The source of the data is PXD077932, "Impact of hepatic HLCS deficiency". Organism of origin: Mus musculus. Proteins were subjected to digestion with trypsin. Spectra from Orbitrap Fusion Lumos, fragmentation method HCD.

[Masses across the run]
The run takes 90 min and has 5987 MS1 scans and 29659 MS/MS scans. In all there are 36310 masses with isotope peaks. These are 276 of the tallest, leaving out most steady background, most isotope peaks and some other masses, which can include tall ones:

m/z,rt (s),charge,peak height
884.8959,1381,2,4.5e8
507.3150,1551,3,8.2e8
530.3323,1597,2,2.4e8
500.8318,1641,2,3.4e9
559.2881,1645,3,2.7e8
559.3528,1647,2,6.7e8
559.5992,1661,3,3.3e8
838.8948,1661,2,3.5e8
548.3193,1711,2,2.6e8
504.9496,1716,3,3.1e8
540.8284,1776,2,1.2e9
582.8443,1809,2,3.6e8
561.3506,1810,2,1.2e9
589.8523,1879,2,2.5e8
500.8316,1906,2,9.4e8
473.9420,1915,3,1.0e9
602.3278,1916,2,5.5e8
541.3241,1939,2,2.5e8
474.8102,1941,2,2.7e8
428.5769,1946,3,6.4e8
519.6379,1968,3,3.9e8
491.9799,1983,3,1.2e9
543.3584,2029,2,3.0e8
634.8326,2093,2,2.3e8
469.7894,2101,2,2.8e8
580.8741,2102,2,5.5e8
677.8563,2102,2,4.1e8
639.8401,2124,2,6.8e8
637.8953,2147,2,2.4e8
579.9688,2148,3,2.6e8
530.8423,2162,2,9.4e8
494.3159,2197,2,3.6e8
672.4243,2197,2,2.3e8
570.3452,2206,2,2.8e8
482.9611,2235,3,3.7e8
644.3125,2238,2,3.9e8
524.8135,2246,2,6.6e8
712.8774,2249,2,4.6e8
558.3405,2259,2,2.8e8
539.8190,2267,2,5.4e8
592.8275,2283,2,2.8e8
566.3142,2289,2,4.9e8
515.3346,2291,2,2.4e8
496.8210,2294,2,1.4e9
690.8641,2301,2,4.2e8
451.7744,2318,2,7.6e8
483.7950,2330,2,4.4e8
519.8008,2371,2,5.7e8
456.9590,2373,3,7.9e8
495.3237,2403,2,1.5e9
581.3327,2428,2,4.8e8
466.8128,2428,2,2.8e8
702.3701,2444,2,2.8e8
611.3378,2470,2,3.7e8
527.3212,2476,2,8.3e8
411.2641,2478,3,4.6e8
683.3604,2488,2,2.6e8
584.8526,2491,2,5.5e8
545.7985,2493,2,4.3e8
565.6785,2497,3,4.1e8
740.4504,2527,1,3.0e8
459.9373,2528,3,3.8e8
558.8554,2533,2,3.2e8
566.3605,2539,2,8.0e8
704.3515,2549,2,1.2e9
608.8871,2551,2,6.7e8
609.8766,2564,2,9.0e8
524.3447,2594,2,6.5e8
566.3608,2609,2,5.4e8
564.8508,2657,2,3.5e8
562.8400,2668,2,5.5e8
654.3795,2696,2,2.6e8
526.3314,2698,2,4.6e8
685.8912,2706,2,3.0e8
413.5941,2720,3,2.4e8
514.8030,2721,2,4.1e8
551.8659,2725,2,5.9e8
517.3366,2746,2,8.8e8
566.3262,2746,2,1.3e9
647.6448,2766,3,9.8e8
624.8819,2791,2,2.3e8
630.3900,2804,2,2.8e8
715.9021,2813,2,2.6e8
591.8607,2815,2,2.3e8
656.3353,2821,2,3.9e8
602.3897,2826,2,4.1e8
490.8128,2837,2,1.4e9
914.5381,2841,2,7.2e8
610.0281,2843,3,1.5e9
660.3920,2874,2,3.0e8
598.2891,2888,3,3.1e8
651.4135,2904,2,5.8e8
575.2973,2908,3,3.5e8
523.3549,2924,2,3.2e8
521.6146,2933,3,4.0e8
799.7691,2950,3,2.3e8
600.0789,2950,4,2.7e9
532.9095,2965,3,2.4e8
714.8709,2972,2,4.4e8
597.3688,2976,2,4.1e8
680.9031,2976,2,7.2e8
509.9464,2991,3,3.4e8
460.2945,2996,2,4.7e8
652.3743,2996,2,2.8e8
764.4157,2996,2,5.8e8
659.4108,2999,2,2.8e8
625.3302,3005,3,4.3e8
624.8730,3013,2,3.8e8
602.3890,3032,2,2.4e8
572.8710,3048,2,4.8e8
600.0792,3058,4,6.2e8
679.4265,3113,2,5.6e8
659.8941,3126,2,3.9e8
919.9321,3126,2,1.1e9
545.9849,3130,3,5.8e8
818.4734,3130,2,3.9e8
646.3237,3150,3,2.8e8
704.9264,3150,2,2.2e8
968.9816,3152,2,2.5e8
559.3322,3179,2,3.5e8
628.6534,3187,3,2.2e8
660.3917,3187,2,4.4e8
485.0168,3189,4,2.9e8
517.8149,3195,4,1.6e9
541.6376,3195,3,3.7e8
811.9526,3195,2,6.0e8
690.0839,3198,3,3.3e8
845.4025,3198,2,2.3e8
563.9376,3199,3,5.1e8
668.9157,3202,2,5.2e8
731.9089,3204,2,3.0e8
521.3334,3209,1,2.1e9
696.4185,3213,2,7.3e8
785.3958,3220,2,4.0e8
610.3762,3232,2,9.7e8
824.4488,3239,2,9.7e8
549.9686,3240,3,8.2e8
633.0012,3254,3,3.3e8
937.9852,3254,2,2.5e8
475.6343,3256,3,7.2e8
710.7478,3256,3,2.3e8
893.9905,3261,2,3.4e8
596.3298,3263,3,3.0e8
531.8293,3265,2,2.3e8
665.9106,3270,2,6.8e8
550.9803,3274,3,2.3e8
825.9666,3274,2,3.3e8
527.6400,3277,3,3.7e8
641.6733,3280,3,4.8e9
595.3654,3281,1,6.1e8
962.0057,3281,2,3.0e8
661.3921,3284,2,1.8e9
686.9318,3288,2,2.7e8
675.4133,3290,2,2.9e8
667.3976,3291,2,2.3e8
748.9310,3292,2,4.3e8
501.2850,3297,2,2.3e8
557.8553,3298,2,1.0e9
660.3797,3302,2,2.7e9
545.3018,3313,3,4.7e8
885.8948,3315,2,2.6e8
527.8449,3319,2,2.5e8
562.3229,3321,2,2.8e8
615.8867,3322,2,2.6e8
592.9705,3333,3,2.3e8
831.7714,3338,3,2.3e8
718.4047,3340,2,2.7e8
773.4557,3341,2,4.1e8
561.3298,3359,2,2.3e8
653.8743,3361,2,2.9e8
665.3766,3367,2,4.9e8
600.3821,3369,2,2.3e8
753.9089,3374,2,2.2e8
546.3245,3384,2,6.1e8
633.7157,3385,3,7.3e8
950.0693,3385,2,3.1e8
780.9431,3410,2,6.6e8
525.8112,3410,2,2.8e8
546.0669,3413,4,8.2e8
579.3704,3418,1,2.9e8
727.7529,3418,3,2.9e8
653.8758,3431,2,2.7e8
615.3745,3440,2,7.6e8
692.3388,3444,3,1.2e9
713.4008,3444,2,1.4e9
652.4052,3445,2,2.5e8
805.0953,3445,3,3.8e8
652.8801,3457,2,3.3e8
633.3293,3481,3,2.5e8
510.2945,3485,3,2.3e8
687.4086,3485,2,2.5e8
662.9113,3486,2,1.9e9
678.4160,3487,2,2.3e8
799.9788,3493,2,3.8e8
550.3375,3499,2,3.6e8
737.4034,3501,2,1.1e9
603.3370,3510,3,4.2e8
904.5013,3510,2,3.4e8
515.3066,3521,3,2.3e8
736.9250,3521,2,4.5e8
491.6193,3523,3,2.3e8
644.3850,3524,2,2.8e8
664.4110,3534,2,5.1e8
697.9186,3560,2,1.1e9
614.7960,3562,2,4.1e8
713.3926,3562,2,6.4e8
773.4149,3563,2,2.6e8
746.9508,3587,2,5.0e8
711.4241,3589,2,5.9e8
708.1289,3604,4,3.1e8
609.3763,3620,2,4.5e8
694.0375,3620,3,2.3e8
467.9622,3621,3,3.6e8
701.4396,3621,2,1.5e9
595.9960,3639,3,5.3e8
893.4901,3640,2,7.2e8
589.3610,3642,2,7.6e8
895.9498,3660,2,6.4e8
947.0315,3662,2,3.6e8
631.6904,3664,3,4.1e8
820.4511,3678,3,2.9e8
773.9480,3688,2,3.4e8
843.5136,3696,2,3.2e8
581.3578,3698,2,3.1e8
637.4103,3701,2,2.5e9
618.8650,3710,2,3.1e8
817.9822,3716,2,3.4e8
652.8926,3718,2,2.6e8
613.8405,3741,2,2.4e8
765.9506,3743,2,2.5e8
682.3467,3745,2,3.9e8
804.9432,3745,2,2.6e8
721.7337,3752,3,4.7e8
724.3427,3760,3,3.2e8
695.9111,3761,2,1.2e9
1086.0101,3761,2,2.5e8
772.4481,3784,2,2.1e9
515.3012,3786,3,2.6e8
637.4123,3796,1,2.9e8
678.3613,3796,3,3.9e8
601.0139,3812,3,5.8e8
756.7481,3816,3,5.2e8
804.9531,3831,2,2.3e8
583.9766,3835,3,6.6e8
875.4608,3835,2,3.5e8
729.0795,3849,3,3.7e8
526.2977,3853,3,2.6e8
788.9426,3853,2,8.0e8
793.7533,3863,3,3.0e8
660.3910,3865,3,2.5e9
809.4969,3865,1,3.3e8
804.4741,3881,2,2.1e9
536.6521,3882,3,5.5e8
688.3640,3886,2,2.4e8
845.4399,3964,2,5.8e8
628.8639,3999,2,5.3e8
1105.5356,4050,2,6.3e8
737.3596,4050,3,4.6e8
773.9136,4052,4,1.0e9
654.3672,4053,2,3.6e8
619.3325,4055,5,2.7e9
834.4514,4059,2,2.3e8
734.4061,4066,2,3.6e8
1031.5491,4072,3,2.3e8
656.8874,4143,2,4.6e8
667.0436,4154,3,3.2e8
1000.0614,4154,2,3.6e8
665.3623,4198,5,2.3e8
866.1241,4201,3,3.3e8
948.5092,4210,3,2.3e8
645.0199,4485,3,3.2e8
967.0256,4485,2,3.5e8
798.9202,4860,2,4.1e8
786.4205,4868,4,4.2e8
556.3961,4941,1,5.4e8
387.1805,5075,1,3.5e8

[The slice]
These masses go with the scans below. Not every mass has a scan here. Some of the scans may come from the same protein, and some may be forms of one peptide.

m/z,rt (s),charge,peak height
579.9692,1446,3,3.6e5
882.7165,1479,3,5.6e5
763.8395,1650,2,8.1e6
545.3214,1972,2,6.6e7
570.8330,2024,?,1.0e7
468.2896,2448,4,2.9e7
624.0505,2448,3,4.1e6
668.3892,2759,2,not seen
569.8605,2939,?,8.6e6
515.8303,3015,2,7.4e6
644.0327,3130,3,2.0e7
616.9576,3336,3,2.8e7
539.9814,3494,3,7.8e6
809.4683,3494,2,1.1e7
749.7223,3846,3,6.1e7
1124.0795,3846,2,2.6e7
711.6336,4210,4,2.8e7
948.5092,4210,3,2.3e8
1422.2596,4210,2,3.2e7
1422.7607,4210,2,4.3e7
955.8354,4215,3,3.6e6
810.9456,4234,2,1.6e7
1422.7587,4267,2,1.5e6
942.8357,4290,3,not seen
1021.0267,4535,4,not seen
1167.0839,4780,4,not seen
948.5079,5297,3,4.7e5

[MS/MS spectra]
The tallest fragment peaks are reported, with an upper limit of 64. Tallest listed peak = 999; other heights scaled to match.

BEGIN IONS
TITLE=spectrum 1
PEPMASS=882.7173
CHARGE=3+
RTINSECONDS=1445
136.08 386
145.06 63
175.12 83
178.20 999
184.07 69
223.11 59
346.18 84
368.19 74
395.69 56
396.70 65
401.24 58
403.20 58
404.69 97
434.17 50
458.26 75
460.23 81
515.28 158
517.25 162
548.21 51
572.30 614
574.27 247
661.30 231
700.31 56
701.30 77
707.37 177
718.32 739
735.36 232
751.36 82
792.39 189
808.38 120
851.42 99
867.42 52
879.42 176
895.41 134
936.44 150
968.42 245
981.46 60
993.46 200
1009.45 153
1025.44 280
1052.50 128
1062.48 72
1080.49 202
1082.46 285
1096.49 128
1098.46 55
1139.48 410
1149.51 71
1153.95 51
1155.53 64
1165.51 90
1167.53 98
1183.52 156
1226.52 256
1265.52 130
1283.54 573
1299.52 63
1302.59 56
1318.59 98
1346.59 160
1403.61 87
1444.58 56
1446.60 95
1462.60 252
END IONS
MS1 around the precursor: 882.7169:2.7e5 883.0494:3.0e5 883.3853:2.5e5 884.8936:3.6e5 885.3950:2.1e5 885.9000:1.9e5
Peaks accounted for: no assignments
Match: no reliable match

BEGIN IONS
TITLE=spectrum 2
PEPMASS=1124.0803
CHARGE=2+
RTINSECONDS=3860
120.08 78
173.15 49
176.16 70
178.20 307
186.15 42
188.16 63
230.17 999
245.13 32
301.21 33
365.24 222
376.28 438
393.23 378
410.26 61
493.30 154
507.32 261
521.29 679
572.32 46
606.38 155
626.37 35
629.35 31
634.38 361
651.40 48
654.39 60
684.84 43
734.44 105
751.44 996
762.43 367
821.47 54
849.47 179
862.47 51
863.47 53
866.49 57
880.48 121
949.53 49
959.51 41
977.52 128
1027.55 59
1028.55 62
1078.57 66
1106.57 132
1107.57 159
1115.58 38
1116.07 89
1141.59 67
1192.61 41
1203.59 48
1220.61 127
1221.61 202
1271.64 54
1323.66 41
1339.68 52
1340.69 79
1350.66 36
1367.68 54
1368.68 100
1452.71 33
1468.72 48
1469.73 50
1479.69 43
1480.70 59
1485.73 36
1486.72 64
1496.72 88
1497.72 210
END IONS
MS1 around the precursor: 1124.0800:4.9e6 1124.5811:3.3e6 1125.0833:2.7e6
Peaks accounted for: imm(F) = 120.08, intact tag = 230.17, PF internal = 245.13, a1 = 365.24, y1 = 376.28, b1 = 393.23, a2 = 493.30, y2 = 507.32, b2 = 521.29, a3 = 606.38, b3 = 634.38, y3 = 654.39, a4 = 734.44, y4 = 751.44, b4 = 762.43, a5 = 821.47, b5 = 849.47, y5-H2O = 862.47, y5-H2O isotope = 863.47, y5 = 880.48, a6 = 949.53, b6-H2O = 959.51, b6 = 977.52, y6 = 1027.55, y6 isotope = 1028.55, a7 = 1078.57, b7 = 1106.57, b7 isotope = 1107.57, y7 = 1141.59, a8 = 1192.61, b8-NH3 = 1203.59, b8 = 1220.61, a9 = 1339.68, a9 isotope = 1340.69, b9-NH3 = 1350.66, b9 = 1367.68, b10-NH3 = 1479.69, b10-NH3 isotope = 1480.70, y10 = 1485.73, y10 isotope = 1486.72, b10 = 1496.72
Match: [TMT6plex]-YQLQSQENFEPFMK[TMT6plex]
Probability correct: 0.99
Source protein: Fatty acid-binding protein, liver (Fabp1, P12710)

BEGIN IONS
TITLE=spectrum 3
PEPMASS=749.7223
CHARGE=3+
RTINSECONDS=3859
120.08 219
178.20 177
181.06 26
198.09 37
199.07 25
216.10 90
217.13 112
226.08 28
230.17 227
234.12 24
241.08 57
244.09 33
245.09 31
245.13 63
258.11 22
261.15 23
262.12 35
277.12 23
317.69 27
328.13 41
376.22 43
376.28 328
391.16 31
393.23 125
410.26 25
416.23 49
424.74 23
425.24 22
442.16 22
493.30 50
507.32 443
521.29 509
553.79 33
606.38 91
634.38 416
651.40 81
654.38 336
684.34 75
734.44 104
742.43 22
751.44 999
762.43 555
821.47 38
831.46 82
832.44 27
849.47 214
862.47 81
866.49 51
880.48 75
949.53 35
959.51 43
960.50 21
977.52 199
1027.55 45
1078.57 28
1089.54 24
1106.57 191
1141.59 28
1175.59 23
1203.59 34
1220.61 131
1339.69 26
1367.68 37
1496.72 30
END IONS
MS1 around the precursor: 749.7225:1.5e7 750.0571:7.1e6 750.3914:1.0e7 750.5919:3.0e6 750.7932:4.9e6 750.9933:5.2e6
The same neutral mass as scan 2, at another charge and at about the same time. The peaks in common include that scan's b10, y1, y2, y3, y4, y5, y6 and y7.
Peaks accounted for: imm(F) = 120.08, QS-H2O internal = 198.09, QS internal = 216.10, PF-CO internal = 217.13, EN-H2O internal = 226.08, intact tag = 230.17, NF-CO internal = 234.12, EN internal = 244.09, PF internal = 245.13, QE internal = 258.11, NF internal = 262.12, FE internal = 277.12, y4^2+ = 376.22, y1 = 376.28, ENF internal = 391.16, b1 = 393.23, a2 = 493.30, y2 = 507.32, b2 = 521.29, a3 = 606.38, b3 = 634.38, y3 = 654.38, a4 = 734.44, y4 = 751.44, b4 = 762.43, a5 = 821.47, b5-H2O = 831.46, b5-NH3 = 832.44, b5 = 849.47, y5-H2O = 862.47, y5 = 880.48, a6 = 949.53, b6-H2O = 959.51, b6-NH3 = 960.50, b6 = 977.52, y6 = 1027.55, a7 = 1078.57, b7-NH3 = 1089.54, b7 = 1106.57, y7 = 1141.59, b8-NH3 = 1203.59, b8 = 1220.61, a9 = 1339.69, b9 = 1367.68, b10 = 1496.72
Match: [TMT6plex]-YQLQSQENFEPFMK[TMT6plex]
Probability correct: 0.99
Source protein: Fatty acid-binding protein, liver (Fabp1, P12710)

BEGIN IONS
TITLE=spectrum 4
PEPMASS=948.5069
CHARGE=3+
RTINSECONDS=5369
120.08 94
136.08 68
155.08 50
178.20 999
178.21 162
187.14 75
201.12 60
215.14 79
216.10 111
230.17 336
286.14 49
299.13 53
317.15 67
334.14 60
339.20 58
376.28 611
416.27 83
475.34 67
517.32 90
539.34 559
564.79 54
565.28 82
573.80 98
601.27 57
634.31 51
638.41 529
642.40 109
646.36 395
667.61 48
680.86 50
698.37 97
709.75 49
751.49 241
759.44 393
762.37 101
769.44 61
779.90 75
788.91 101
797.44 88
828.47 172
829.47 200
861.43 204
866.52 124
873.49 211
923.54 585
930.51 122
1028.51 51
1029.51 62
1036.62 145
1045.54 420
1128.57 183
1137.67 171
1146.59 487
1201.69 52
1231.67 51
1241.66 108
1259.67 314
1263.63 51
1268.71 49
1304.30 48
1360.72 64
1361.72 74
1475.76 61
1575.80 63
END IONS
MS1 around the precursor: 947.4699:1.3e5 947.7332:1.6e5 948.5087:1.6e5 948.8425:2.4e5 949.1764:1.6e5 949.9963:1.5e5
Peaks accounted for: imm(Y) = 136.08, TI-CO internal = 187.14, VT internal = 201.12, TI internal = 215.14, TN internal = 216.10, intact tag = 230.17, LGD internal = 286.14, TNT-H2O internal = 299.13, TNT internal = 317.15, TMT internal = 334.14, y1 = 376.28, b2 = 416.27, b3 = 517.32, y2 = 539.34, y3 = 638.41, b4 = 646.36, y4 = 751.49, b5 = 759.44, y5 = 866.52, b6 = 873.49, y6 = 923.54, b7 = 930.51, b8-NH3 = 1028.51, b8-NH3 isotope = 1029.51, y7 = 1036.62, b8 = 1045.54, b9-H2O = 1128.57, y8 = 1137.67, b9 = 1146.59, a10 = 1231.67, b10-H2O = 1241.66, b10 = 1259.67, y9 = 1268.71, b11 = 1360.72, b11 isotope = 1361.72, b13 = 1575.80
Match: [TMT6plex]-SVTELNGDTITNTMTLGDIVYK[TMT6plex]
Probability correct: 0.99
Source protein: Fatty acid-binding protein, liver (Fabp1, P12710)

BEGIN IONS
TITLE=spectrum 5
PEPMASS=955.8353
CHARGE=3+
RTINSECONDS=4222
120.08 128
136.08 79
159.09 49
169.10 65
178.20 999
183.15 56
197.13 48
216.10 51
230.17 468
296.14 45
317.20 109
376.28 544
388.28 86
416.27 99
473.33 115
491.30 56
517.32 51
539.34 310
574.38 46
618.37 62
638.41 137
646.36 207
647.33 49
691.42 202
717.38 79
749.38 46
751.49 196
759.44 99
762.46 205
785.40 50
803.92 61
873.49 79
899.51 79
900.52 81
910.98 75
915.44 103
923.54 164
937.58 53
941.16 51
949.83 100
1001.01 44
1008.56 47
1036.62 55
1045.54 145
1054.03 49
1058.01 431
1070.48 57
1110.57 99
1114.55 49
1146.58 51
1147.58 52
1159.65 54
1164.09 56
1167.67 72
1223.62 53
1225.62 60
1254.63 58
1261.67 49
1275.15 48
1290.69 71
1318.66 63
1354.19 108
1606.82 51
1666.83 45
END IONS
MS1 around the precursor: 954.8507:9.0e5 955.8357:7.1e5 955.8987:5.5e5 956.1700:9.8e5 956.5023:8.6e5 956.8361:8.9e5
Peaks accounted for: no assignments
Match: not identified

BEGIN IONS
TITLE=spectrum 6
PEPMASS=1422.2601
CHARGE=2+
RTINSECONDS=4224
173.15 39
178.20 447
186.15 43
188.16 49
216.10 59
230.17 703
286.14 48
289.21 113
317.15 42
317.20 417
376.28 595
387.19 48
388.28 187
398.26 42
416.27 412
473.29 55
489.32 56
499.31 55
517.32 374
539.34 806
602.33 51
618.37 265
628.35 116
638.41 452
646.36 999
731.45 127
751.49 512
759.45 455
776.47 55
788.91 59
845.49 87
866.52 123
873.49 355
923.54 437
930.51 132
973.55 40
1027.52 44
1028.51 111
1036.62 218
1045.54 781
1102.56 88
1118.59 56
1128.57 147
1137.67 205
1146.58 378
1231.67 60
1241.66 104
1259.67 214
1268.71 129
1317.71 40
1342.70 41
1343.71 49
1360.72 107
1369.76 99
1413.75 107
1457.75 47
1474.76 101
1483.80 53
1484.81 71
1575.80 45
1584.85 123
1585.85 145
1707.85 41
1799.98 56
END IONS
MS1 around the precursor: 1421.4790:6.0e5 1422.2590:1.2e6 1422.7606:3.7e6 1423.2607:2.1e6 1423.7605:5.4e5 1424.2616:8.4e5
The same neutral mass as scan 4, in a different charge state, but 19 min earlier. Shared peaks include scan 4's y2, y3, y4, y5, y6, y7, y8 and y9.
Peaks accounted for: TN internal = 216.10, intact tag = 230.17, LGD internal = 286.14, a1 = 289.21, TNT internal = 317.15, b1 = 317.20, y1 = 376.28, GDTI internal = 387.19, a2 = 388.28, b2-H2O = 398.26, b2 = 416.27, a3 = 489.32, b3-H2O = 499.31, b3 = 517.32, y2 = 539.34, a4 = 618.37, b4-H2O = 628.35, y3 = 638.41, b4 = 646.36, a5 = 731.45, y4 = 751.49, b5 = 759.45, a6 = 845.49, y5 = 866.52, b6 = 873.49, y6 = 923.54, b7 = 930.51, b8-H2O = 1027.52, b8-NH3 = 1028.51, y7 = 1036.62, b8 = 1045.54, a9 = 1118.59, b9-H2O = 1128.57, y8 = 1137.67, b9 = 1146.58, a10 = 1231.67, b10-H2O = 1241.66, b10 = 1259.67, y9 = 1268.71, b11-H2O = 1342.70, b11-H2O isotope = 1343.71, b11 = 1360.72, y10 = 1369.76, precursor-NH3^2+ = 1413.75, b12 = 1474.76, y11 = 1483.80, y11 isotope = 1484.81, b13 = 1575.80, y12 = 1584.85, y12 isotope = 1585.85
Match: [TMT6plex]-SVTELNGDTITNTMTLGDIVYK[TMT6plex]
Probability correct: 0.99
Source protein: Fatty acid-binding protein, liver (Fabp1, P12710)

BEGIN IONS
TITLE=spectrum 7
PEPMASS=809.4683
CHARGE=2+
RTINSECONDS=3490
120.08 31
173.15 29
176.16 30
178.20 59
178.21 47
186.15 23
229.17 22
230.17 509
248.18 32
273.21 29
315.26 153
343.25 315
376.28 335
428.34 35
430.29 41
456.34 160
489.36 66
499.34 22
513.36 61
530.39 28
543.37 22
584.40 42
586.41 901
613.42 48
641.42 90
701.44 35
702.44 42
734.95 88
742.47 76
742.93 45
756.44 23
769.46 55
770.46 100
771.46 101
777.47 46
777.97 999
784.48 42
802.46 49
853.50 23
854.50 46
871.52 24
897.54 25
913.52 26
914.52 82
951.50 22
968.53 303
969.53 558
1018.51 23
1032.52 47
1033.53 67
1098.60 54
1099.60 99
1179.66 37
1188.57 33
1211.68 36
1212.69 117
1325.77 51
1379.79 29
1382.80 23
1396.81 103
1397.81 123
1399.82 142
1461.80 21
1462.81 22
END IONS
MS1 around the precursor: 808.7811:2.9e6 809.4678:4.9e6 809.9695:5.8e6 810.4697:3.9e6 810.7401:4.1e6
Peaks accounted for: intact tag = 230.17, a1 = 315.26, b1 = 343.25, y1 = 376.28, a2 = 428.34, b2 = 456.34, y2 = 489.36, b3 = 513.36, y3 = 586.41, a4 = 613.42, b4 = 641.42, y4 = 701.44, a5 = 742.47, b5 = 770.46, b5 isotope = 771.46, precursor-CH4SO^2+ = 777.47, y5-CH4SO = 784.48, b6-CH4SO = 853.50, y6-CH4SO = 913.52, b7-CH4SO = 968.53, b7 = 1032.52, y8-CH4SO = 1098.60, y9-CH4SO = 1211.68
Match: [TMT6plex]-LLGQEM[Oxidation]DPLK[TMT6plex]
Probability correct: 0.99
Source protein: Kynurenine--oxoglutarate transaminase 1 (Kyat1, Q8BTY1)

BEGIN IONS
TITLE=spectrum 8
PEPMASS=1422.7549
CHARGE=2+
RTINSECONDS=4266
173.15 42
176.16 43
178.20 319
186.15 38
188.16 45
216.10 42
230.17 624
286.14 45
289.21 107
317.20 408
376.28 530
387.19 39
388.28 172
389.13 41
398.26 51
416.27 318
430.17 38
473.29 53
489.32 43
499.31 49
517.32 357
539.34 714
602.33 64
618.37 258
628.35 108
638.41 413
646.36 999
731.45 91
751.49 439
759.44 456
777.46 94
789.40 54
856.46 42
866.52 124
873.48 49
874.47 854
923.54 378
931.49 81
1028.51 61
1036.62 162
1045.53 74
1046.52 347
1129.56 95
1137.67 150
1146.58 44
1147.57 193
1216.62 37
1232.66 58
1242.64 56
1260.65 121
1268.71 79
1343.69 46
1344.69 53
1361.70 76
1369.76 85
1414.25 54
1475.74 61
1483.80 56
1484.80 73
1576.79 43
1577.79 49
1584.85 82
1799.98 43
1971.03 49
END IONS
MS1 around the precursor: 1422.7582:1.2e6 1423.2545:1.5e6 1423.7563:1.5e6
Relative to scan 6, the neutral mass is about 0.99 Da heavier. Recurring here: scan 6's y5, y6, y7, y8, y9, y10, y11 and y12. Shifted by that mass: scan 6's b6 to 874.47, b7 to 931.49, b8 to 1046.52, b9 to 1147.57, b10 to 1260.65.
Peaks accounted for: TN internal = 216.10, intact tag = 230.17, LN[Deamidated]G internal = 286.14, a1 = 289.21, b1 = 317.20, y1 = 376.28, GDTI internal = 387.19, a2 = 388.28, N[Deamidated]GDT internal = 389.13, b2-H2O = 398.26, b2 = 416.27, a3 = 489.32, b3-H2O = 499.31, b3 = 517.32, y2 = 539.34, a4 = 618.37, b4-H2O = 628.35, y3 = 638.41, b4 = 646.36, a5 = 731.45, y4 = 751.49, b5 = 759.44, b6-H2O = 856.46, y5 = 866.52, b6 = 874.47, y6 = 923.54, b7 = 931.49, b8-H2O = 1028.51, y7 = 1036.62, b8 = 1046.52, b9-H2O = 1129.56, y8 = 1137.67, b9 = 1147.57, a10 = 1232.66, b10-H2O = 1242.64, b10 = 1260.65, y9 = 1268.71, b11-H2O = 1343.69, b11-H2O isotope = 1344.69, b11 = 1361.70, y10 = 1369.76, precursor-NH3^2+ = 1414.25, b12 = 1475.74, y11 = 1483.80, y11 isotope = 1484.80, b13 = 1576.79, b13 isotope = 1577.79, y12 = 1584.85, y16 = 1971.03
Match: [TMT6plex]-SVTELN[Deamidated]GDTITNTMTLGDIVYK[TMT6plex]
Probability correct: 0.99
Source protein: Fatty acid-binding protein, liver (Fabp1, P12710)

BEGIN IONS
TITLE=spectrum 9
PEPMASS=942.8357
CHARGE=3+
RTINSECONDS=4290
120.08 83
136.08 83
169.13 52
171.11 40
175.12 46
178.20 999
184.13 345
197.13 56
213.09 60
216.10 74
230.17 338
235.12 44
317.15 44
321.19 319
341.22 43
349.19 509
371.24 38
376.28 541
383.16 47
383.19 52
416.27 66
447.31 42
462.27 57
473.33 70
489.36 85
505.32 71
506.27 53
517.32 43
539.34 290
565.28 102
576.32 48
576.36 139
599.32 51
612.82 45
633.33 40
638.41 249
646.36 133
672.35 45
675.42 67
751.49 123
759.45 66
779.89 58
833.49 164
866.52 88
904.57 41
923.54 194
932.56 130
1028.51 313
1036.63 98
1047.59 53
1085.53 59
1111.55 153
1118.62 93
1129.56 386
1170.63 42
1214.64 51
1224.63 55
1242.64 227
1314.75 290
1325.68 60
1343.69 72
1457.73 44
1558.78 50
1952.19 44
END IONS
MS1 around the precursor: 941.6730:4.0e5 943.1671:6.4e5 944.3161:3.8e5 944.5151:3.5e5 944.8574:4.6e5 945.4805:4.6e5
Against scan 4, this peptide measures about 17.01 Da lighter. The peaks in common include scan 4's b5, y1, y2, y3, y4, y5, y6 and y7. Moved by the same mass: scan 4's b8 to 1028.51, b9 to 1129.56, b10 to 1242.64, b11 to 1343.69, b13 to 1558.78.
Peaks accounted for: imm(Y) = 136.08, LG internal = 171.11, TN internal = 216.10, intact tag = 230.17, TNT internal = 317.15, y1 = 376.28, LN[Ammonia-loss]GD internal = 383.16, b2 = 416.27, y6^2+ = 462.27, b3 = 517.32, y2 = 539.34, y3 = 638.41, b4 = 646.36, y4 = 751.49, b5 = 759.45, y5 = 866.52, y6 = 923.54, b8 = 1028.51, y7 = 1036.63, b9-H2O = 1111.55, b9 = 1129.56, a10 = 1214.64, b10-H2O = 1224.63, b10 = 1242.64, b11-H2O = 1325.68, b11 = 1343.69, b12 = 1457.73, b13 = 1558.78
Match: [TMT6plex]-SVTELN[Ammonia-loss]GDTITNTMTLGDIVYK[TMT6plex]
Probability correct: 0.70
Source protein: Fatty acid-binding protein, liver (Fabp1, P12710), if the peptide is right

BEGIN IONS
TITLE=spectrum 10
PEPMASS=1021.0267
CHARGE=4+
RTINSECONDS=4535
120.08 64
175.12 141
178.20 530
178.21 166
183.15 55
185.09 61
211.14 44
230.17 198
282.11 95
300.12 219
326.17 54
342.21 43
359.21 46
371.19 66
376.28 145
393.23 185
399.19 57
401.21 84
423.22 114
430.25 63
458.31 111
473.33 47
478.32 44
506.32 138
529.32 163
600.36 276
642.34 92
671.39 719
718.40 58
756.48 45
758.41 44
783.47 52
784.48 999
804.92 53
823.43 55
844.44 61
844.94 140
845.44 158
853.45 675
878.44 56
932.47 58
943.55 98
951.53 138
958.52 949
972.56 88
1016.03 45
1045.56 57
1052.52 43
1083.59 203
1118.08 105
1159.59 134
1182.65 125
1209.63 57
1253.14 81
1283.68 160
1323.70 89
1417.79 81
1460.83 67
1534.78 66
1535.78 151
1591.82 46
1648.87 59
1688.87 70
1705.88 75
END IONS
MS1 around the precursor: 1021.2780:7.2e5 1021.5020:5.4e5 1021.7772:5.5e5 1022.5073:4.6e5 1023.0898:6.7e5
Peaks accounted for: imm(F) = 120.08, y1 = 175.12, LP-CO internal = 183.15, PS internal = 185.09, LP internal = 211.14, intact tag = 230.17, PSD-H2O internal = 282.11, PSD internal = 300.12, DPL internal = 326.17, b1 = 359.21, PSDV internal = 399.19, y3 = 401.21, DPLP internal = 423.22, b2 = 430.25, b3 = 529.32, b4 = 600.36, y10^2+ = 642.34, b5 = 671.39, a6 = 756.48, b6 = 784.48, y13^2+ = 804.92, y14-H2O^2+ = 844.44, y14-NH3^2+ = 844.94, y14-NH3^2+ isotope = 845.44, y14^2+ = 853.45, y16^2+ = 958.52, y17^2+ = 1016.03, y8-NH3 = 1052.52, b9 = 1083.59, y19^2+ = 1118.08, b10 = 1182.65, y13-NH3 = 1591.82, y14-NH3 = 1688.87, y14 = 1705.88
Match: [TMT6plex]-EAVAALPSDVTTQSVM[Oxidation]GFDPLPPLDTIYSYVRPER isolated at M+1
Probability correct: 0.98
Source protein: Ribosome quality control complex subunit TCF25 (Tcf25, Q8R3L2)

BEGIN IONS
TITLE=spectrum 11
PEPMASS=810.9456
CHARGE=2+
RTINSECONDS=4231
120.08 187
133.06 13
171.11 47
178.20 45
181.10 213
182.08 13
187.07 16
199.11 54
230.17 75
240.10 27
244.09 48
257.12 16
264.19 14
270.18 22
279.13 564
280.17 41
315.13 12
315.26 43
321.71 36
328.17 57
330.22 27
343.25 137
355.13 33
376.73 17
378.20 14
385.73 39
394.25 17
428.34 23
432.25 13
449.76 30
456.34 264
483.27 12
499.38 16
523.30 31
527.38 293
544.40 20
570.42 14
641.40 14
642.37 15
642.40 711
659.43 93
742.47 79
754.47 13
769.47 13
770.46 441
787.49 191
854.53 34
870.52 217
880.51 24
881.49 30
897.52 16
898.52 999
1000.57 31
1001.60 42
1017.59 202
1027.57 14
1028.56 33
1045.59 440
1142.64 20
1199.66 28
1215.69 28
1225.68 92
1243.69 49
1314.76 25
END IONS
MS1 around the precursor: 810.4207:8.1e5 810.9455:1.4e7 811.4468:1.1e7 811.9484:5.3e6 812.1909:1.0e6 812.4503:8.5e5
Peaks accounted for: imm(F) = 120.08, PT-CO internal = 171.11, PT-H2O internal = 181.10, y1 = 182.08, AD internal = 187.07, PT internal = 199.11, intact tag = 230.17, DQ internal = 244.09, QQ internal = 257.12, y2 = 279.13, ADQ internal = 315.13, a1 = 315.26, b1 = 343.25, y3 = 378.20, a2 = 428.34, b2 = 456.34, a3 = 499.38, b3 = 527.38, b4 = 642.40, a5 = 742.47, b5 = 770.46, a6 = 870.52, b6-H2O = 880.51, b6-NH3 = 881.49, b6 = 898.52, a7 = 1017.59, b7-H2O = 1027.57, b7-NH3 = 1028.56, b7 = 1045.59, b8 = 1142.64, a9 = 1215.69, b9-H2O = 1225.68, b9 = 1243.69
Match: [TMT6plex]-LLADQQFPTVPY
Probability correct: 0.99
Source protein: Carboxylesterase 3B (Ces3b, Q8VCU1)

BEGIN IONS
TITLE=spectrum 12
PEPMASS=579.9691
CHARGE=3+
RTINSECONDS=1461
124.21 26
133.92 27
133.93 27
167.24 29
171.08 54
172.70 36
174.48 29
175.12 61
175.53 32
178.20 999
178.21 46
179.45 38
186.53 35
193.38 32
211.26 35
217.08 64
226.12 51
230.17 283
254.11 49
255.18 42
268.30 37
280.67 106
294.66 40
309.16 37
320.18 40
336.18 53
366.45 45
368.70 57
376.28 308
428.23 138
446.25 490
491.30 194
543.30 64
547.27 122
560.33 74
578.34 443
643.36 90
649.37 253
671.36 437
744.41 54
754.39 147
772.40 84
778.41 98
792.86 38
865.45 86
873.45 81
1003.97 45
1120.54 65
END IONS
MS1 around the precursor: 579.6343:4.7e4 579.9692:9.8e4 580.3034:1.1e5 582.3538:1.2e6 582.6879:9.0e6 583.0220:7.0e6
Peaks accounted for: SE internal = 217.08, PQ internal = 226.12, intact tag = 230.17, y3-H2O^2+ = 280.67, y1 = 376.28, b2 = 446.25, y2 = 491.30, b3 = 543.30, y3-H2O = 560.33, y3 = 578.34, a4 = 643.36, y4 = 649.37, b4 = 671.36, a5 = 744.41, b5-H2O = 754.39, b5 = 772.40, y5 = 778.41, y6 = 865.45, b6 = 873.45
Match: [TMT6plex]-SEPQTTSEASDK[TMT6plex]
Probability correct: 0.99
Source protein: Crystallin beta-gamma domain containing 1 (Crybg1, A0A0G2JG52)

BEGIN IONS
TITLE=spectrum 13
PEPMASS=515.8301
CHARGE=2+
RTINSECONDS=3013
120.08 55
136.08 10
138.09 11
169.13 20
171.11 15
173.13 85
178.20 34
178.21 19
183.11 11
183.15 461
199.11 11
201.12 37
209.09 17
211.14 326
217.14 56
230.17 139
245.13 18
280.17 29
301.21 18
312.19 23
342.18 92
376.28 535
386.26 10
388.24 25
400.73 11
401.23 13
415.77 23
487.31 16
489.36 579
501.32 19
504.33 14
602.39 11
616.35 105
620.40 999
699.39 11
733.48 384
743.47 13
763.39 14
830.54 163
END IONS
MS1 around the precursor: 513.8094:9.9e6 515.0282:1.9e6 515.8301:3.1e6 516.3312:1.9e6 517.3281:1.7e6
Peaks accounted for: TP-CO internal = 171.11, a2 = 173.13, b2-H2O = 183.11, PL-CO internal = 183.15, TP internal = 199.11, b2 = 201.12, PL internal = 211.14, LM-CO internal = 217.14, intact tag = 230.17, LM internal = 245.13, b3-H2O = 280.17, TPL internal = 312.19, PLM internal = 342.18, y1 = 376.28, y5^2+ = 415.77, y2 = 489.36, y3-H2O = 602.39, y3 = 620.40, y4 = 733.48, y5 = 830.54
Match: VTPLMIK[TMT6plex]
Probability correct: 0.98
Source protein: Selenide, water dikinase 2 (Sephs2, P97364) (or a close relative)

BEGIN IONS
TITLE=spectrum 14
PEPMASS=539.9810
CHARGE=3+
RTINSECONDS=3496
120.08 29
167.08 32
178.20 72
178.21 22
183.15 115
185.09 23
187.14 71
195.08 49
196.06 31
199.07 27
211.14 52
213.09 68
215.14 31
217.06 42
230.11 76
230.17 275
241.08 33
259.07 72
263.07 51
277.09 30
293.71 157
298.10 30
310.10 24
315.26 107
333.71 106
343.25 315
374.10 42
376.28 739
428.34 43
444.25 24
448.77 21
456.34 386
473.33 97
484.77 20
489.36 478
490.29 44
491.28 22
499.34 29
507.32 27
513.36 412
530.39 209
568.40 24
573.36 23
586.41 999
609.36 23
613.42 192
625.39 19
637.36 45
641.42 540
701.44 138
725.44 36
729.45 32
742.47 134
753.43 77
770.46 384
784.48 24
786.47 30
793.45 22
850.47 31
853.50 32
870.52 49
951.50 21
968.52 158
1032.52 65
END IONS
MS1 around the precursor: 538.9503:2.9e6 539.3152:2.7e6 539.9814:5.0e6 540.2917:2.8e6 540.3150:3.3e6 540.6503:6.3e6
Same neutral mass as scan 7, in a different charge state and at about the same time. The peaks in common include that scan's b3, b4, b5, b7, y1, y2, y3 and y4.
Peaks accounted for: PL-CO internal = 183.15, DP-CO internal = 185.09, PL internal = 211.14, DP internal = 213.09, intact tag = 230.17, EM[Oxidation]-H2O internal = 259.07, M[Oxidation]D internal = 263.07, EM[Oxidation] internal = 277.09, y3^2+ = 293.71, a1 = 315.26, b1 = 343.25, y1 = 376.28, a2 = 428.34, b2 = 456.34, y2 = 489.36, b3 = 513.36, y3-H2O = 568.40, y3 = 586.41, a4 = 613.42, b4 = 641.42, y4 = 701.44, a5 = 742.47, b5-NH3 = 753.43, b5 = 770.46, y5-CH4SO = 784.48, b6-CH4SO = 853.50, b7-CH4SO = 968.52, b7 = 1032.52
Match: [TMT6plex]-LLGQEM[Oxidation]DPLK[TMT6plex]
Probability correct: 0.99
Source protein: Kynurenine--oxoglutarate transaminase 1 (Kyat1, Q8BTY1)

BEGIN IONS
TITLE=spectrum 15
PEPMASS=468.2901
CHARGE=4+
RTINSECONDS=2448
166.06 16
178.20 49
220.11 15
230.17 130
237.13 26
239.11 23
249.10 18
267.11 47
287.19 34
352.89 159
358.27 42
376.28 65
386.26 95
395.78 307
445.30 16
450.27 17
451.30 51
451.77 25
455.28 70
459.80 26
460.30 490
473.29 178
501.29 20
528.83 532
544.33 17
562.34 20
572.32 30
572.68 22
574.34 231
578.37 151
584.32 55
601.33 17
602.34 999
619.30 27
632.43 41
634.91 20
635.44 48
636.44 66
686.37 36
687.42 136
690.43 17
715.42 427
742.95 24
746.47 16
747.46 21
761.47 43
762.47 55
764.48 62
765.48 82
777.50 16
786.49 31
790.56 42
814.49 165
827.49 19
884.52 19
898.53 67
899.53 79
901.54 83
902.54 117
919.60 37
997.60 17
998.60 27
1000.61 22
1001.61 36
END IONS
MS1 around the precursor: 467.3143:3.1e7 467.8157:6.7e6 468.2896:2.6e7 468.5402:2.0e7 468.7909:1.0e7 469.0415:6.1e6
Peaks accounted for: intact tag = 230.17, VH internal = 237.13, HE-CO internal = 239.11, HE-H2O internal = 249.10, HE internal = 267.11, b1 = 287.19, y5^3+ = 352.89, a2 = 358.27, y1 = 376.28, b2 = 386.26, y3^2+ = 395.78, a3 = 445.30, y4-H2O^2+ = 451.30, b3-H2O = 455.28, y4^2+ = 460.30, b3 = 473.29, y5^2+ = 528.83, EGK[TMT6plex] internal = 544.33, a4 = 574.34, y6^2+ = 578.37, b4-H2O = 584.32, b4 = 602.34, y7^2+ = 634.91, a5 = 687.42, b5 = 715.42, y9^2+ = 742.95, a6 = 786.49, y3 = 790.56, b6 = 814.49, y4 = 919.60
Match: [TMT6plex]-GVSEIVHEGK[TMT6plex]K[TMT6plex]
Probability correct: 0.99
Source protein: Fatty acid-binding protein, liver (Fabp1, P12710)

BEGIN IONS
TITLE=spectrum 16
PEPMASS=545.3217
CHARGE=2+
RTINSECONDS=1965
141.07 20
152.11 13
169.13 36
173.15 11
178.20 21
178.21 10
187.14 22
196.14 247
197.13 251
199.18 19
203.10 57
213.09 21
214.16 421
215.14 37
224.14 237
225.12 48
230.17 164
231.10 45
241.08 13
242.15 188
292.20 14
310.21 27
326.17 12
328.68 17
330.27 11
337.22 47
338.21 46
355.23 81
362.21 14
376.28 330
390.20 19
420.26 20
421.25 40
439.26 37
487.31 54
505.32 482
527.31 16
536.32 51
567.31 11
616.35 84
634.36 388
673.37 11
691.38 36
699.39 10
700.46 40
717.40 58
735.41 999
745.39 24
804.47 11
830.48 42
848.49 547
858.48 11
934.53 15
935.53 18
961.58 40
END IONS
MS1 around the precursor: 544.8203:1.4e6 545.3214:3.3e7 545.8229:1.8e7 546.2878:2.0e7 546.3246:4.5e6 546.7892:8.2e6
Peaks accounted for: IT-CO internal = 187.14, IT-H2O internal = 197.13, TE-CO internal = 203.10, TE-H2O internal = 213.09, a2 = 214.16, IT internal = 215.14, b2-H2O = 224.14, b2-NH3 = 225.12, intact tag = 230.17, TE internal = 231.10, b2 = 242.15, b3-H2O = 337.22, b3-NH3 = 338.21, b3 = 355.23, y1 = 376.28, b4-NH3 = 439.26, y2-H2O = 487.31, y2 = 505.32, precursor-H2O^2+ = 536.32, b5-H2O = 567.31, y3-H2O = 616.35, y3 = 634.36, y4-H2O = 717.40, y4 = 735.41, y5-H2O = 830.48, y5 = 848.49, y6 = 961.58
Match: QLITEEK[TMT6plex]
Probability correct: 0.99
Source protein: Dipeptidyl peptidase 4 (Dpp4, P28843)

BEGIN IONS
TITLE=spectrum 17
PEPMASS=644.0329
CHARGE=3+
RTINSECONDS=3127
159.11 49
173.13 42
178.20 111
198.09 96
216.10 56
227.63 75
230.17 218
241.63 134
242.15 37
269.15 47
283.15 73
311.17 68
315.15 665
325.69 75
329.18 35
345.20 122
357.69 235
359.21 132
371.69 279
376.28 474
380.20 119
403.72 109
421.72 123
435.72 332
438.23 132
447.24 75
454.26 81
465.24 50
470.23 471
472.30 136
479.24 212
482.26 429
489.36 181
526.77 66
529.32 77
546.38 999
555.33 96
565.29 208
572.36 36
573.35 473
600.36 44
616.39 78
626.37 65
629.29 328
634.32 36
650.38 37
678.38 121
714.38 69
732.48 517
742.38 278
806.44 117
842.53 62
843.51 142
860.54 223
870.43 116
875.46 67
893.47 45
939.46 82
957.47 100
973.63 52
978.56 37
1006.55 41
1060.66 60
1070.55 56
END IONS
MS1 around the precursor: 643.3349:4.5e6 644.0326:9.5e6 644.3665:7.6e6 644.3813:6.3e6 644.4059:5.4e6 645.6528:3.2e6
Peaks accounted for: QS-H2O internal = 198.09, QS internal = 216.10, intact tag = 230.17, b2^2+ = 241.63, IQ internal = 242.15, IQS-H2O internal = 311.17, b3^2+ = 315.15, IQS internal = 329.18, b1 = 345.20, b4^2+ = 371.69, y1 = 376.28, b5^2+ = 435.72, a2 = 454.26, b6-H2O^2+ = 470.23, b6^2+ = 479.24, b2 = 482.26, y2 = 489.36, b7-H2O^2+ = 526.77, y3 = 546.38, b3-CH4SO = 565.29, b3 = 629.29, b9-H2O^2+ = 634.32, b4-CH4SO = 678.38, a4 = 714.38, y5 = 732.48, b4 = 742.38, b5-CH4SO = 806.44, y6-H2O = 842.53, y6-NH3 = 843.51, y6 = 860.54, b5 = 870.43, b6-CH4SO = 893.47, b6-H2O = 939.46, b6 = 957.47, y7 = 973.63, b7-CH4SO = 1006.55, y8 = 1060.66, b7 = 1070.55
Match: [TMT6plex]-DHM[Oxidation]IQSLQSVGLK[TMT6plex]
Probability correct: 0.99
Source protein: Kynurenine--oxoglutarate transaminase 1 (Kyat1, Q8BTY1)

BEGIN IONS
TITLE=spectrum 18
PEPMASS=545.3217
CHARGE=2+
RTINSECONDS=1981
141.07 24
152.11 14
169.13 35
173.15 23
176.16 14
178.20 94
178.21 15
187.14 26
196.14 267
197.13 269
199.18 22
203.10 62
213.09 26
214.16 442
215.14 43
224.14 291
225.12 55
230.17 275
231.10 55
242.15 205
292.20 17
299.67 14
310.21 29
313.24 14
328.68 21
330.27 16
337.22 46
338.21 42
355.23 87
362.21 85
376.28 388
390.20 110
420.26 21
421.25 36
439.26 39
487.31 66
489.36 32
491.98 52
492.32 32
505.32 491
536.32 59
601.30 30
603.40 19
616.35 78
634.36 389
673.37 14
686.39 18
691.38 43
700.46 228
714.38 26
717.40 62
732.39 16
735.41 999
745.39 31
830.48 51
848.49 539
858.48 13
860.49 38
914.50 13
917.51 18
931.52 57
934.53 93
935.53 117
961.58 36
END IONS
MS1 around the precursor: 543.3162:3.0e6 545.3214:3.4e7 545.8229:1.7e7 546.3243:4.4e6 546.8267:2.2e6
Same precursor as scan 16 and at about the same time. The peaks in common include that scan's b2, b3, y1, y2, y3, y4, y5 and y6.
Peaks accounted for: IT-CO internal = 187.14, IT-H2O internal = 197.13, TE-CO internal = 203.10, TE-H2O internal = 213.09, a2 = 214.16, IT internal = 215.14, b2-H2O = 224.14, b2-NH3 = 225.12, intact tag = 230.17, TE internal = 231.10, b2 = 242.15, b3-H2O = 337.22, b3-NH3 = 338.21, b3 = 355.23, y1 = 376.28, b4-NH3 = 439.26, y2-H2O = 487.31, y2 = 505.32, precursor-H2O^2+ = 536.32, y3-H2O = 616.35, y3 = 634.36, y4-H2O = 717.40, y4 = 735.41, y5-H2O = 830.48, y5 = 848.49, y6 = 961.58
Match: QLITEEK[TMT6plex]
Probability correct: 0.99
Source protein: Dipeptidyl peptidase 4 (Dpp4, P28843)

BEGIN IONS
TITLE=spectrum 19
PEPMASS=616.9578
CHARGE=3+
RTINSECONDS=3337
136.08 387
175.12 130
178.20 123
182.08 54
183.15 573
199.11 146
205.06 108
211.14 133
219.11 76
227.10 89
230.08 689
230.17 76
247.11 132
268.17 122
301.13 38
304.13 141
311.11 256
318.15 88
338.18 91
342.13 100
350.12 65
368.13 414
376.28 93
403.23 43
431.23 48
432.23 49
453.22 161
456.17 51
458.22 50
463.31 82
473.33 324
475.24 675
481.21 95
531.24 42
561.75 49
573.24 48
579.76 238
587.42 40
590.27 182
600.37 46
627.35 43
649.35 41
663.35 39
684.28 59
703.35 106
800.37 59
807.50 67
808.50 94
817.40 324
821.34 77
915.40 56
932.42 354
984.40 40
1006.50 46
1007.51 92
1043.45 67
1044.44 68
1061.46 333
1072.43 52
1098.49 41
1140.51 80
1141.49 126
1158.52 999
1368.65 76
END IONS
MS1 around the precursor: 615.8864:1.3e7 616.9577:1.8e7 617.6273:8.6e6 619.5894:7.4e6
Peaks accounted for: imm(Y) = 136.08, y1 = 175.12, LP-CO internal = 183.15, PE-CO internal = 199.11, M[Oxidation]G internal = 205.06, LP internal = 211.14, PE internal = 227.10, b2-CH4SO = 247.11, GLP internal = 268.17, HY internal = 301.13, b3-CH4SO = 304.13, b2 = 311.11, M[Oxidation]GL internal = 318.15, y2 = 338.18, PED internal = 342.13, b3-H2O = 350.12, b3 = 368.13, a4 = 453.22, PEDN internal = 456.17, y3-NH3 = 458.22, y3 = 475.24, b4 = 481.21, y8^2+ = 531.24, y4-NH3 = 573.24, y9^2+ = 579.76, y4 = 590.27, b6-CH4SO = 627.35, PEDNLD internal = 684.28, y5 = 703.35, y6-NH3 = 800.37, y6 = 817.40, y7-NH3 = 915.40, y7 = 932.42, y8-H2O = 1043.45, y8-NH3 = 1044.44, y8 = 1061.46, y9-H2O = 1140.51, y9-NH3 = 1141.49, y9 = 1158.52, y11 = 1368.65
Match: YM[Oxidation]GLPIPEDNLDHYR
Probability correct: 0.99
Source protein: Dipeptidyl peptidase 4 (Dpp4, P28843)

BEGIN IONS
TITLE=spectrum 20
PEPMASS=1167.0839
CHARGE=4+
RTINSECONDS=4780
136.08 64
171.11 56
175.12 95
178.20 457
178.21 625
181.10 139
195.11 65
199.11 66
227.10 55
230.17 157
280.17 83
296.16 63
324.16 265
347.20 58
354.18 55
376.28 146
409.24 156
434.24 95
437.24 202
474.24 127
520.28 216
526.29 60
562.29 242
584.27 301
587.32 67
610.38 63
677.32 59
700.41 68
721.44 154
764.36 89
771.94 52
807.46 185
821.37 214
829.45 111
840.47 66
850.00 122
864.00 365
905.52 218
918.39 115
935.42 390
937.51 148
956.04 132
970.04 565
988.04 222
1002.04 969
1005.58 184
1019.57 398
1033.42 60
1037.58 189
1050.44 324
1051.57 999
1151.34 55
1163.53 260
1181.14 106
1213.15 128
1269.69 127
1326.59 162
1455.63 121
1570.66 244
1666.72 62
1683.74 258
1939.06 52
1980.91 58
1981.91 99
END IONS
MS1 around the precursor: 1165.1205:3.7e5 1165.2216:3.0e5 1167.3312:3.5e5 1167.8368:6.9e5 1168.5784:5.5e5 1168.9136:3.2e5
Peaks accounted for: imm(Y) = 136.08, PT-CO internal = 171.11, y1 = 175.12, PT-H2O internal = 181.10, PP internal = 195.11, PT internal = 199.11, PE internal = 227.10, intact tag = 230.17, PPE internal = 324.16, y3 = 347.20, y4 = 434.24, PPEI internal = 437.24, b2 = 474.24, PTVID internal = 526.29, y5 = 562.29, PPEIM[Oxidation] internal = 584.27, b3 = 587.32, y6 = 677.32, b4 = 700.41, y7 = 764.36, b11^2+ = 771.94, b12^2+ = 807.46, y8 = 821.37, b5 = 829.45, b13^2+ = 864.00, y9-NH3 = 918.39, y9 = 935.42, b14^2+ = 937.51, b15^2+ = 1002.04, y10-NH3 = 1033.42, y10 = 1050.44, b16^2+ = 1051.57, y11 = 1163.53, b19^2+ = 1213.15, b20^2+ = 1269.69, y12 = 1326.59, y13 = 1455.63, y14 = 1570.66, y15-NH3 = 1666.72, y15 = 1683.74, b15-CH4SO = 1939.06, y18 = 1980.91, y18 isotope = 1981.91
Match: [TMT6plex]-EDLLEISRPFLAIM[Oxidation]EVPPEIM[Oxidation]PTVIDEYLDNGSDQSATR
Probability correct: 0.99
Source protein: Carboxylesterase 3B (Ces3b, Q8VCU1)

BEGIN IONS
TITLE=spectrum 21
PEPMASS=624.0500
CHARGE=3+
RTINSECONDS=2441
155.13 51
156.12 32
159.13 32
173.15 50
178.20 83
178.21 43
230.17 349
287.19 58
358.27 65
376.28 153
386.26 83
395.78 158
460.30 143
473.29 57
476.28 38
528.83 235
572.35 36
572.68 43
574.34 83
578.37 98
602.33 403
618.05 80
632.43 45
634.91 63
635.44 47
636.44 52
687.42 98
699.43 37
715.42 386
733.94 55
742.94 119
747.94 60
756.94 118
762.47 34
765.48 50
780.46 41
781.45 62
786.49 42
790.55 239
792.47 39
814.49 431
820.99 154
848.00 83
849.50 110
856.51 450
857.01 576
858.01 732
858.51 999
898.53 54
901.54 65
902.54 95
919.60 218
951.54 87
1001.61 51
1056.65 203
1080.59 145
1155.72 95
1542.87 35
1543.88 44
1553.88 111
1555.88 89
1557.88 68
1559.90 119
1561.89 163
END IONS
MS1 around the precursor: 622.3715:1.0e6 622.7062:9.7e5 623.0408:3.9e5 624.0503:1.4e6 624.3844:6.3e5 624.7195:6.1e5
The same neutral mass as scan 15, at another charge and at about the same time. Shared peaks include that scan's y3, y3^2+, y4, y4^2+, y5^2+, y6^2+, y7^2+ and y9^2+.
Peaks accounted for: intact tag = 230.17, b1 = 287.19, a2 = 358.27, y1 = 376.28, b2 = 386.26, y3^2+ = 395.78, y4^2+ = 460.30, b3 = 473.29, b7^2+ = 476.28, y5^2+ = 528.83, a4 = 574.34, y6^2+ = 578.37, b4 = 602.33, precursor-H2O^3+ = 618.05, y7^2+ = 634.91, a5 = 687.42, y8^2+ = 699.43, b5 = 715.42, y9-H2O^2+ = 733.94, y9^2+ = 742.94, b10^2+ = 747.94, a6 = 786.49, y3 = 790.55, y10^2+ = 792.47, b6 = 814.49, y4 = 919.60, b7 = 951.54, y5 = 1056.65, b8 = 1080.59, y6 = 1155.72
Match: [TMT6plex]-GVSEIVHEGK[TMT6plex]K[TMT6plex]
Probability correct: 0.99
Source protein: Fatty acid-binding protein, liver (Fabp1, P12710)

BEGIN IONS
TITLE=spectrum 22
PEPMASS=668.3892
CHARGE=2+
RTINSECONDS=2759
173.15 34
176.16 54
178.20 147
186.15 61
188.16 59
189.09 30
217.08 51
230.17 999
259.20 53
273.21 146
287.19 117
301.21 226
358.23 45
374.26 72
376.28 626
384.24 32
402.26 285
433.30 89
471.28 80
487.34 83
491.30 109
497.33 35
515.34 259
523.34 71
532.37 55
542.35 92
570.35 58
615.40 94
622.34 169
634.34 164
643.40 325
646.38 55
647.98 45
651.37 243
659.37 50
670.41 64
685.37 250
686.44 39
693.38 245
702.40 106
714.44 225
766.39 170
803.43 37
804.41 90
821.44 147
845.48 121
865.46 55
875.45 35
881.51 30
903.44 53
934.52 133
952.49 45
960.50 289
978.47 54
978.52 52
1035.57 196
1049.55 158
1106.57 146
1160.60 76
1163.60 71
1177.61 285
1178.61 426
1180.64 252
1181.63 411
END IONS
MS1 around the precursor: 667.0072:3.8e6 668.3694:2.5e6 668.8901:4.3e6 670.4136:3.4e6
Peaks accounted for: intact tag = 230.17, a1 = 273.21, b1 = 301.21, a2 = 374.26, y1 = 376.28, b2-H2O = 384.24, b2 = 402.26, a3 = 487.34, y2 = 491.30, b3-H2O = 497.33, b3 = 515.34, a4 = 615.40, y3 = 622.34, b4 = 643.40, a5 = 686.44, y4 = 693.38, b5 = 714.44, y5-H2O = 803.43, y5-NH3 = 804.41, y5 = 821.44, b6 = 845.48, y6 = 934.52, b7 = 960.50, y7 = 1035.57
Match: [TMT6plex]-ATLQAMDK[TMT6plex]
Probability correct: 0.99
Source protein: Kynurenine--oxoglutarate transaminase 1 (Kyat1, Q8BTY1)

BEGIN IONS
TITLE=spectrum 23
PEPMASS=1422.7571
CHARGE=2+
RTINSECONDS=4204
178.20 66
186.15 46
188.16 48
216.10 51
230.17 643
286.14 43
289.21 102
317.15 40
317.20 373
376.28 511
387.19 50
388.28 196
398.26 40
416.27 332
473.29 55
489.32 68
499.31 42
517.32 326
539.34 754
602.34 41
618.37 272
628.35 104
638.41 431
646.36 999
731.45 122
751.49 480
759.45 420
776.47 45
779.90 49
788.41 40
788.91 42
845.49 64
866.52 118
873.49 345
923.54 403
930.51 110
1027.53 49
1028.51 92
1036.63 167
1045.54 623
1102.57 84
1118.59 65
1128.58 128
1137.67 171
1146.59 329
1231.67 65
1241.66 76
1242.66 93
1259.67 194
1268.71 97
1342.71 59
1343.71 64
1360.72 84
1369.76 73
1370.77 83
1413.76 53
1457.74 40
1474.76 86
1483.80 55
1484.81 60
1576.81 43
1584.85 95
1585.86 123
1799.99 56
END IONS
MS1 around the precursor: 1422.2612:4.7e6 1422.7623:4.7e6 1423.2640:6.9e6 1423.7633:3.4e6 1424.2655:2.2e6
Peaks accounted for: TN internal = 216.10, intact tag = 230.17, LGD internal = 286.14, a1 = 289.21, TNT internal = 317.15, b1 = 317.20, y1 = 376.28, GDTI internal = 387.19, a2 = 388.28, b2-H2O = 398.26, b2 = 416.27, a3 = 489.32, b3-H2O = 499.31, b3 = 517.32, y2 = 539.34, a4 = 618.37, b4-H2O = 628.35, y3 = 638.41, b4 = 646.36, a5 = 731.45, y4 = 751.49, b5 = 759.45, a6 = 845.49, y5 = 866.52, b6 = 873.49, y6 = 923.54, b7 = 930.51, b8-H2O = 1027.53, b8-NH3 = 1028.51, y7 = 1036.63, b8 = 1045.54, a9 = 1118.59, b9-H2O = 1128.58, y8 = 1137.67, b9 = 1146.59, a10 = 1231.67, b10-H2O = 1241.66, b10-H2O isotope = 1242.66, b10 = 1259.67, y9 = 1268.71, b11-H2O = 1342.71, b11-H2O isotope = 1343.71, b11 = 1360.72, y10 = 1369.76, y10 isotope = 1370.77, precursor-NH3^2+ = 1413.76, b12-NH3 = 1457.74, b12 = 1474.76, y11 = 1483.80, y11 isotope = 1484.81, y12 = 1584.85, y12 isotope = 1585.86
Match: [TMT6plex]-SVTELNGDTITNTMTLGDIVYK[TMT6plex] isolated at M+1
Probability correct: 0.90
Source protein: Fatty acid-binding protein, liver (Fabp1, P12710)

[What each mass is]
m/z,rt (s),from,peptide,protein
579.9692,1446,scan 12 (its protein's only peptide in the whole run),[TMT6plex]-SEPQTTSEASDK[TMT6plex],Crybg1 (rests on one peptide)
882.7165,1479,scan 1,unknown,-
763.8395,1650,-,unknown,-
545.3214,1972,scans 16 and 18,QLITEEK[TMT6plex],Dpp4
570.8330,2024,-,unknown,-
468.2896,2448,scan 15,[TMT6plex]-GVSEIVHEGK[TMT6plex]K[TMT6plex],Fabp1
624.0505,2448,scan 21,[TMT6plex]-GVSEIVHEGK[TMT6plex]K[TMT6plex],Fabp1
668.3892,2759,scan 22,[TMT6plex]-ATLQAMDK[TMT6plex],Kyat1
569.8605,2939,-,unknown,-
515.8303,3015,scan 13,VTPLMIK[TMT6plex],Sephs2 (or a close relative)
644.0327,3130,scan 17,[TMT6plex]-DHM[Oxidation]IQSLQSVGLK[TMT6plex],Kyat1
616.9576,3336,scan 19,YM[Oxidation]GLPIPEDNLDHYR,Dpp4
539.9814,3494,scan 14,[TMT6plex]-LLGQEM[Oxidation]DPLK[TMT6plex],Kyat1
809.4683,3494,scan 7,[TMT6plex]-LLGQEM[Oxidation]DPLK[TMT6plex],Kyat1
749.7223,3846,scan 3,[TMT6plex]-YQLQSQENFEPFMK[TMT6plex],Fabp1
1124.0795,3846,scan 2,[TMT6plex]-YQLQSQENFEPFMK[TMT6plex],Fabp1
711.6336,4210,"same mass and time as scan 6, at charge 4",[TMT6plex]-SVTELNGDTITNTMTLGDIVYK[TMT6plex],Fabp1
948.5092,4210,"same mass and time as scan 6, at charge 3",[TMT6plex]-SVTELNGDTITNTMTLGDIVYK[TMT6plex],Fabp1
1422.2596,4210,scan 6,[TMT6plex]-SVTELNGDTITNTMTLGDIVYK[TMT6plex],Fabp1
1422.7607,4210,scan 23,[TMT6plex]-SVTELNGDTITNTMTLGDIVYK[TMT6plex] isolated at M+1,Fabp1
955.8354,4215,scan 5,unknown,-
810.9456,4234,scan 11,[TMT6plex]-LLADQQFPTVPY,Ces3b
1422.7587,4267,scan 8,[TMT6plex]-SVTELN[Deamidated]GDTITNTMTLGDIVYK[TMT6plex],Fabp1
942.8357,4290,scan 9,[TMT6plex]-SVTELN[Ammonia-loss]GDTITNTMTLGDIVYK[TMT6plex] (uncertain),"Fabp1, if the peptide is right"
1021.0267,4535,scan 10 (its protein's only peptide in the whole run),[TMT6plex]-EAVAALPSDVTTQSVM[Oxidation]GFDPLPPLDTIYSYVRPER isolated at M+1,Tcf25 (rests on one peptide)
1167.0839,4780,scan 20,[TMT6plex]-EDLLEISRPFLAIM[Oxidation]EVPPEIM[Oxidation]PTVIDEYLDNGSDQSATR,Ces3b
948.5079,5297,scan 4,[TMT6plex]-SVTELNGDTITNTMTLGDIVYK[TMT6plex],Fabp1

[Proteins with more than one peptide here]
- Scans 2, 3, 4, 6, 8, 15, 21 and 23: 3 peptides of Fatty acid-binding protein, liver (Fabp1, P12710). These scans cover residues 7-20, 37-47 and 100-121 of its 127 residues. Scan 9 may belong here too.
- Scans 7, 14, 17 and 22: 3 peptides of Kynurenine--oxoglutarate transaminase 1 (Kyat1, Q8BTY1). These scans cover residues 83-92, 318-330 and 406-413 of its 424 residues.
- Scans 11 and 20: 2 peptides of Carboxylesterase 3B (Ces3b, Q8VCU1). These scans cover residues 328-339 and 368-406 of its 571 residues.
- Scans 16, 18 and 19: 2 peptides of Dipeptidyl peptidase 4 (Dpp4, P28843). These scans cover residues 135-141 and 664-678 of its 760 residues.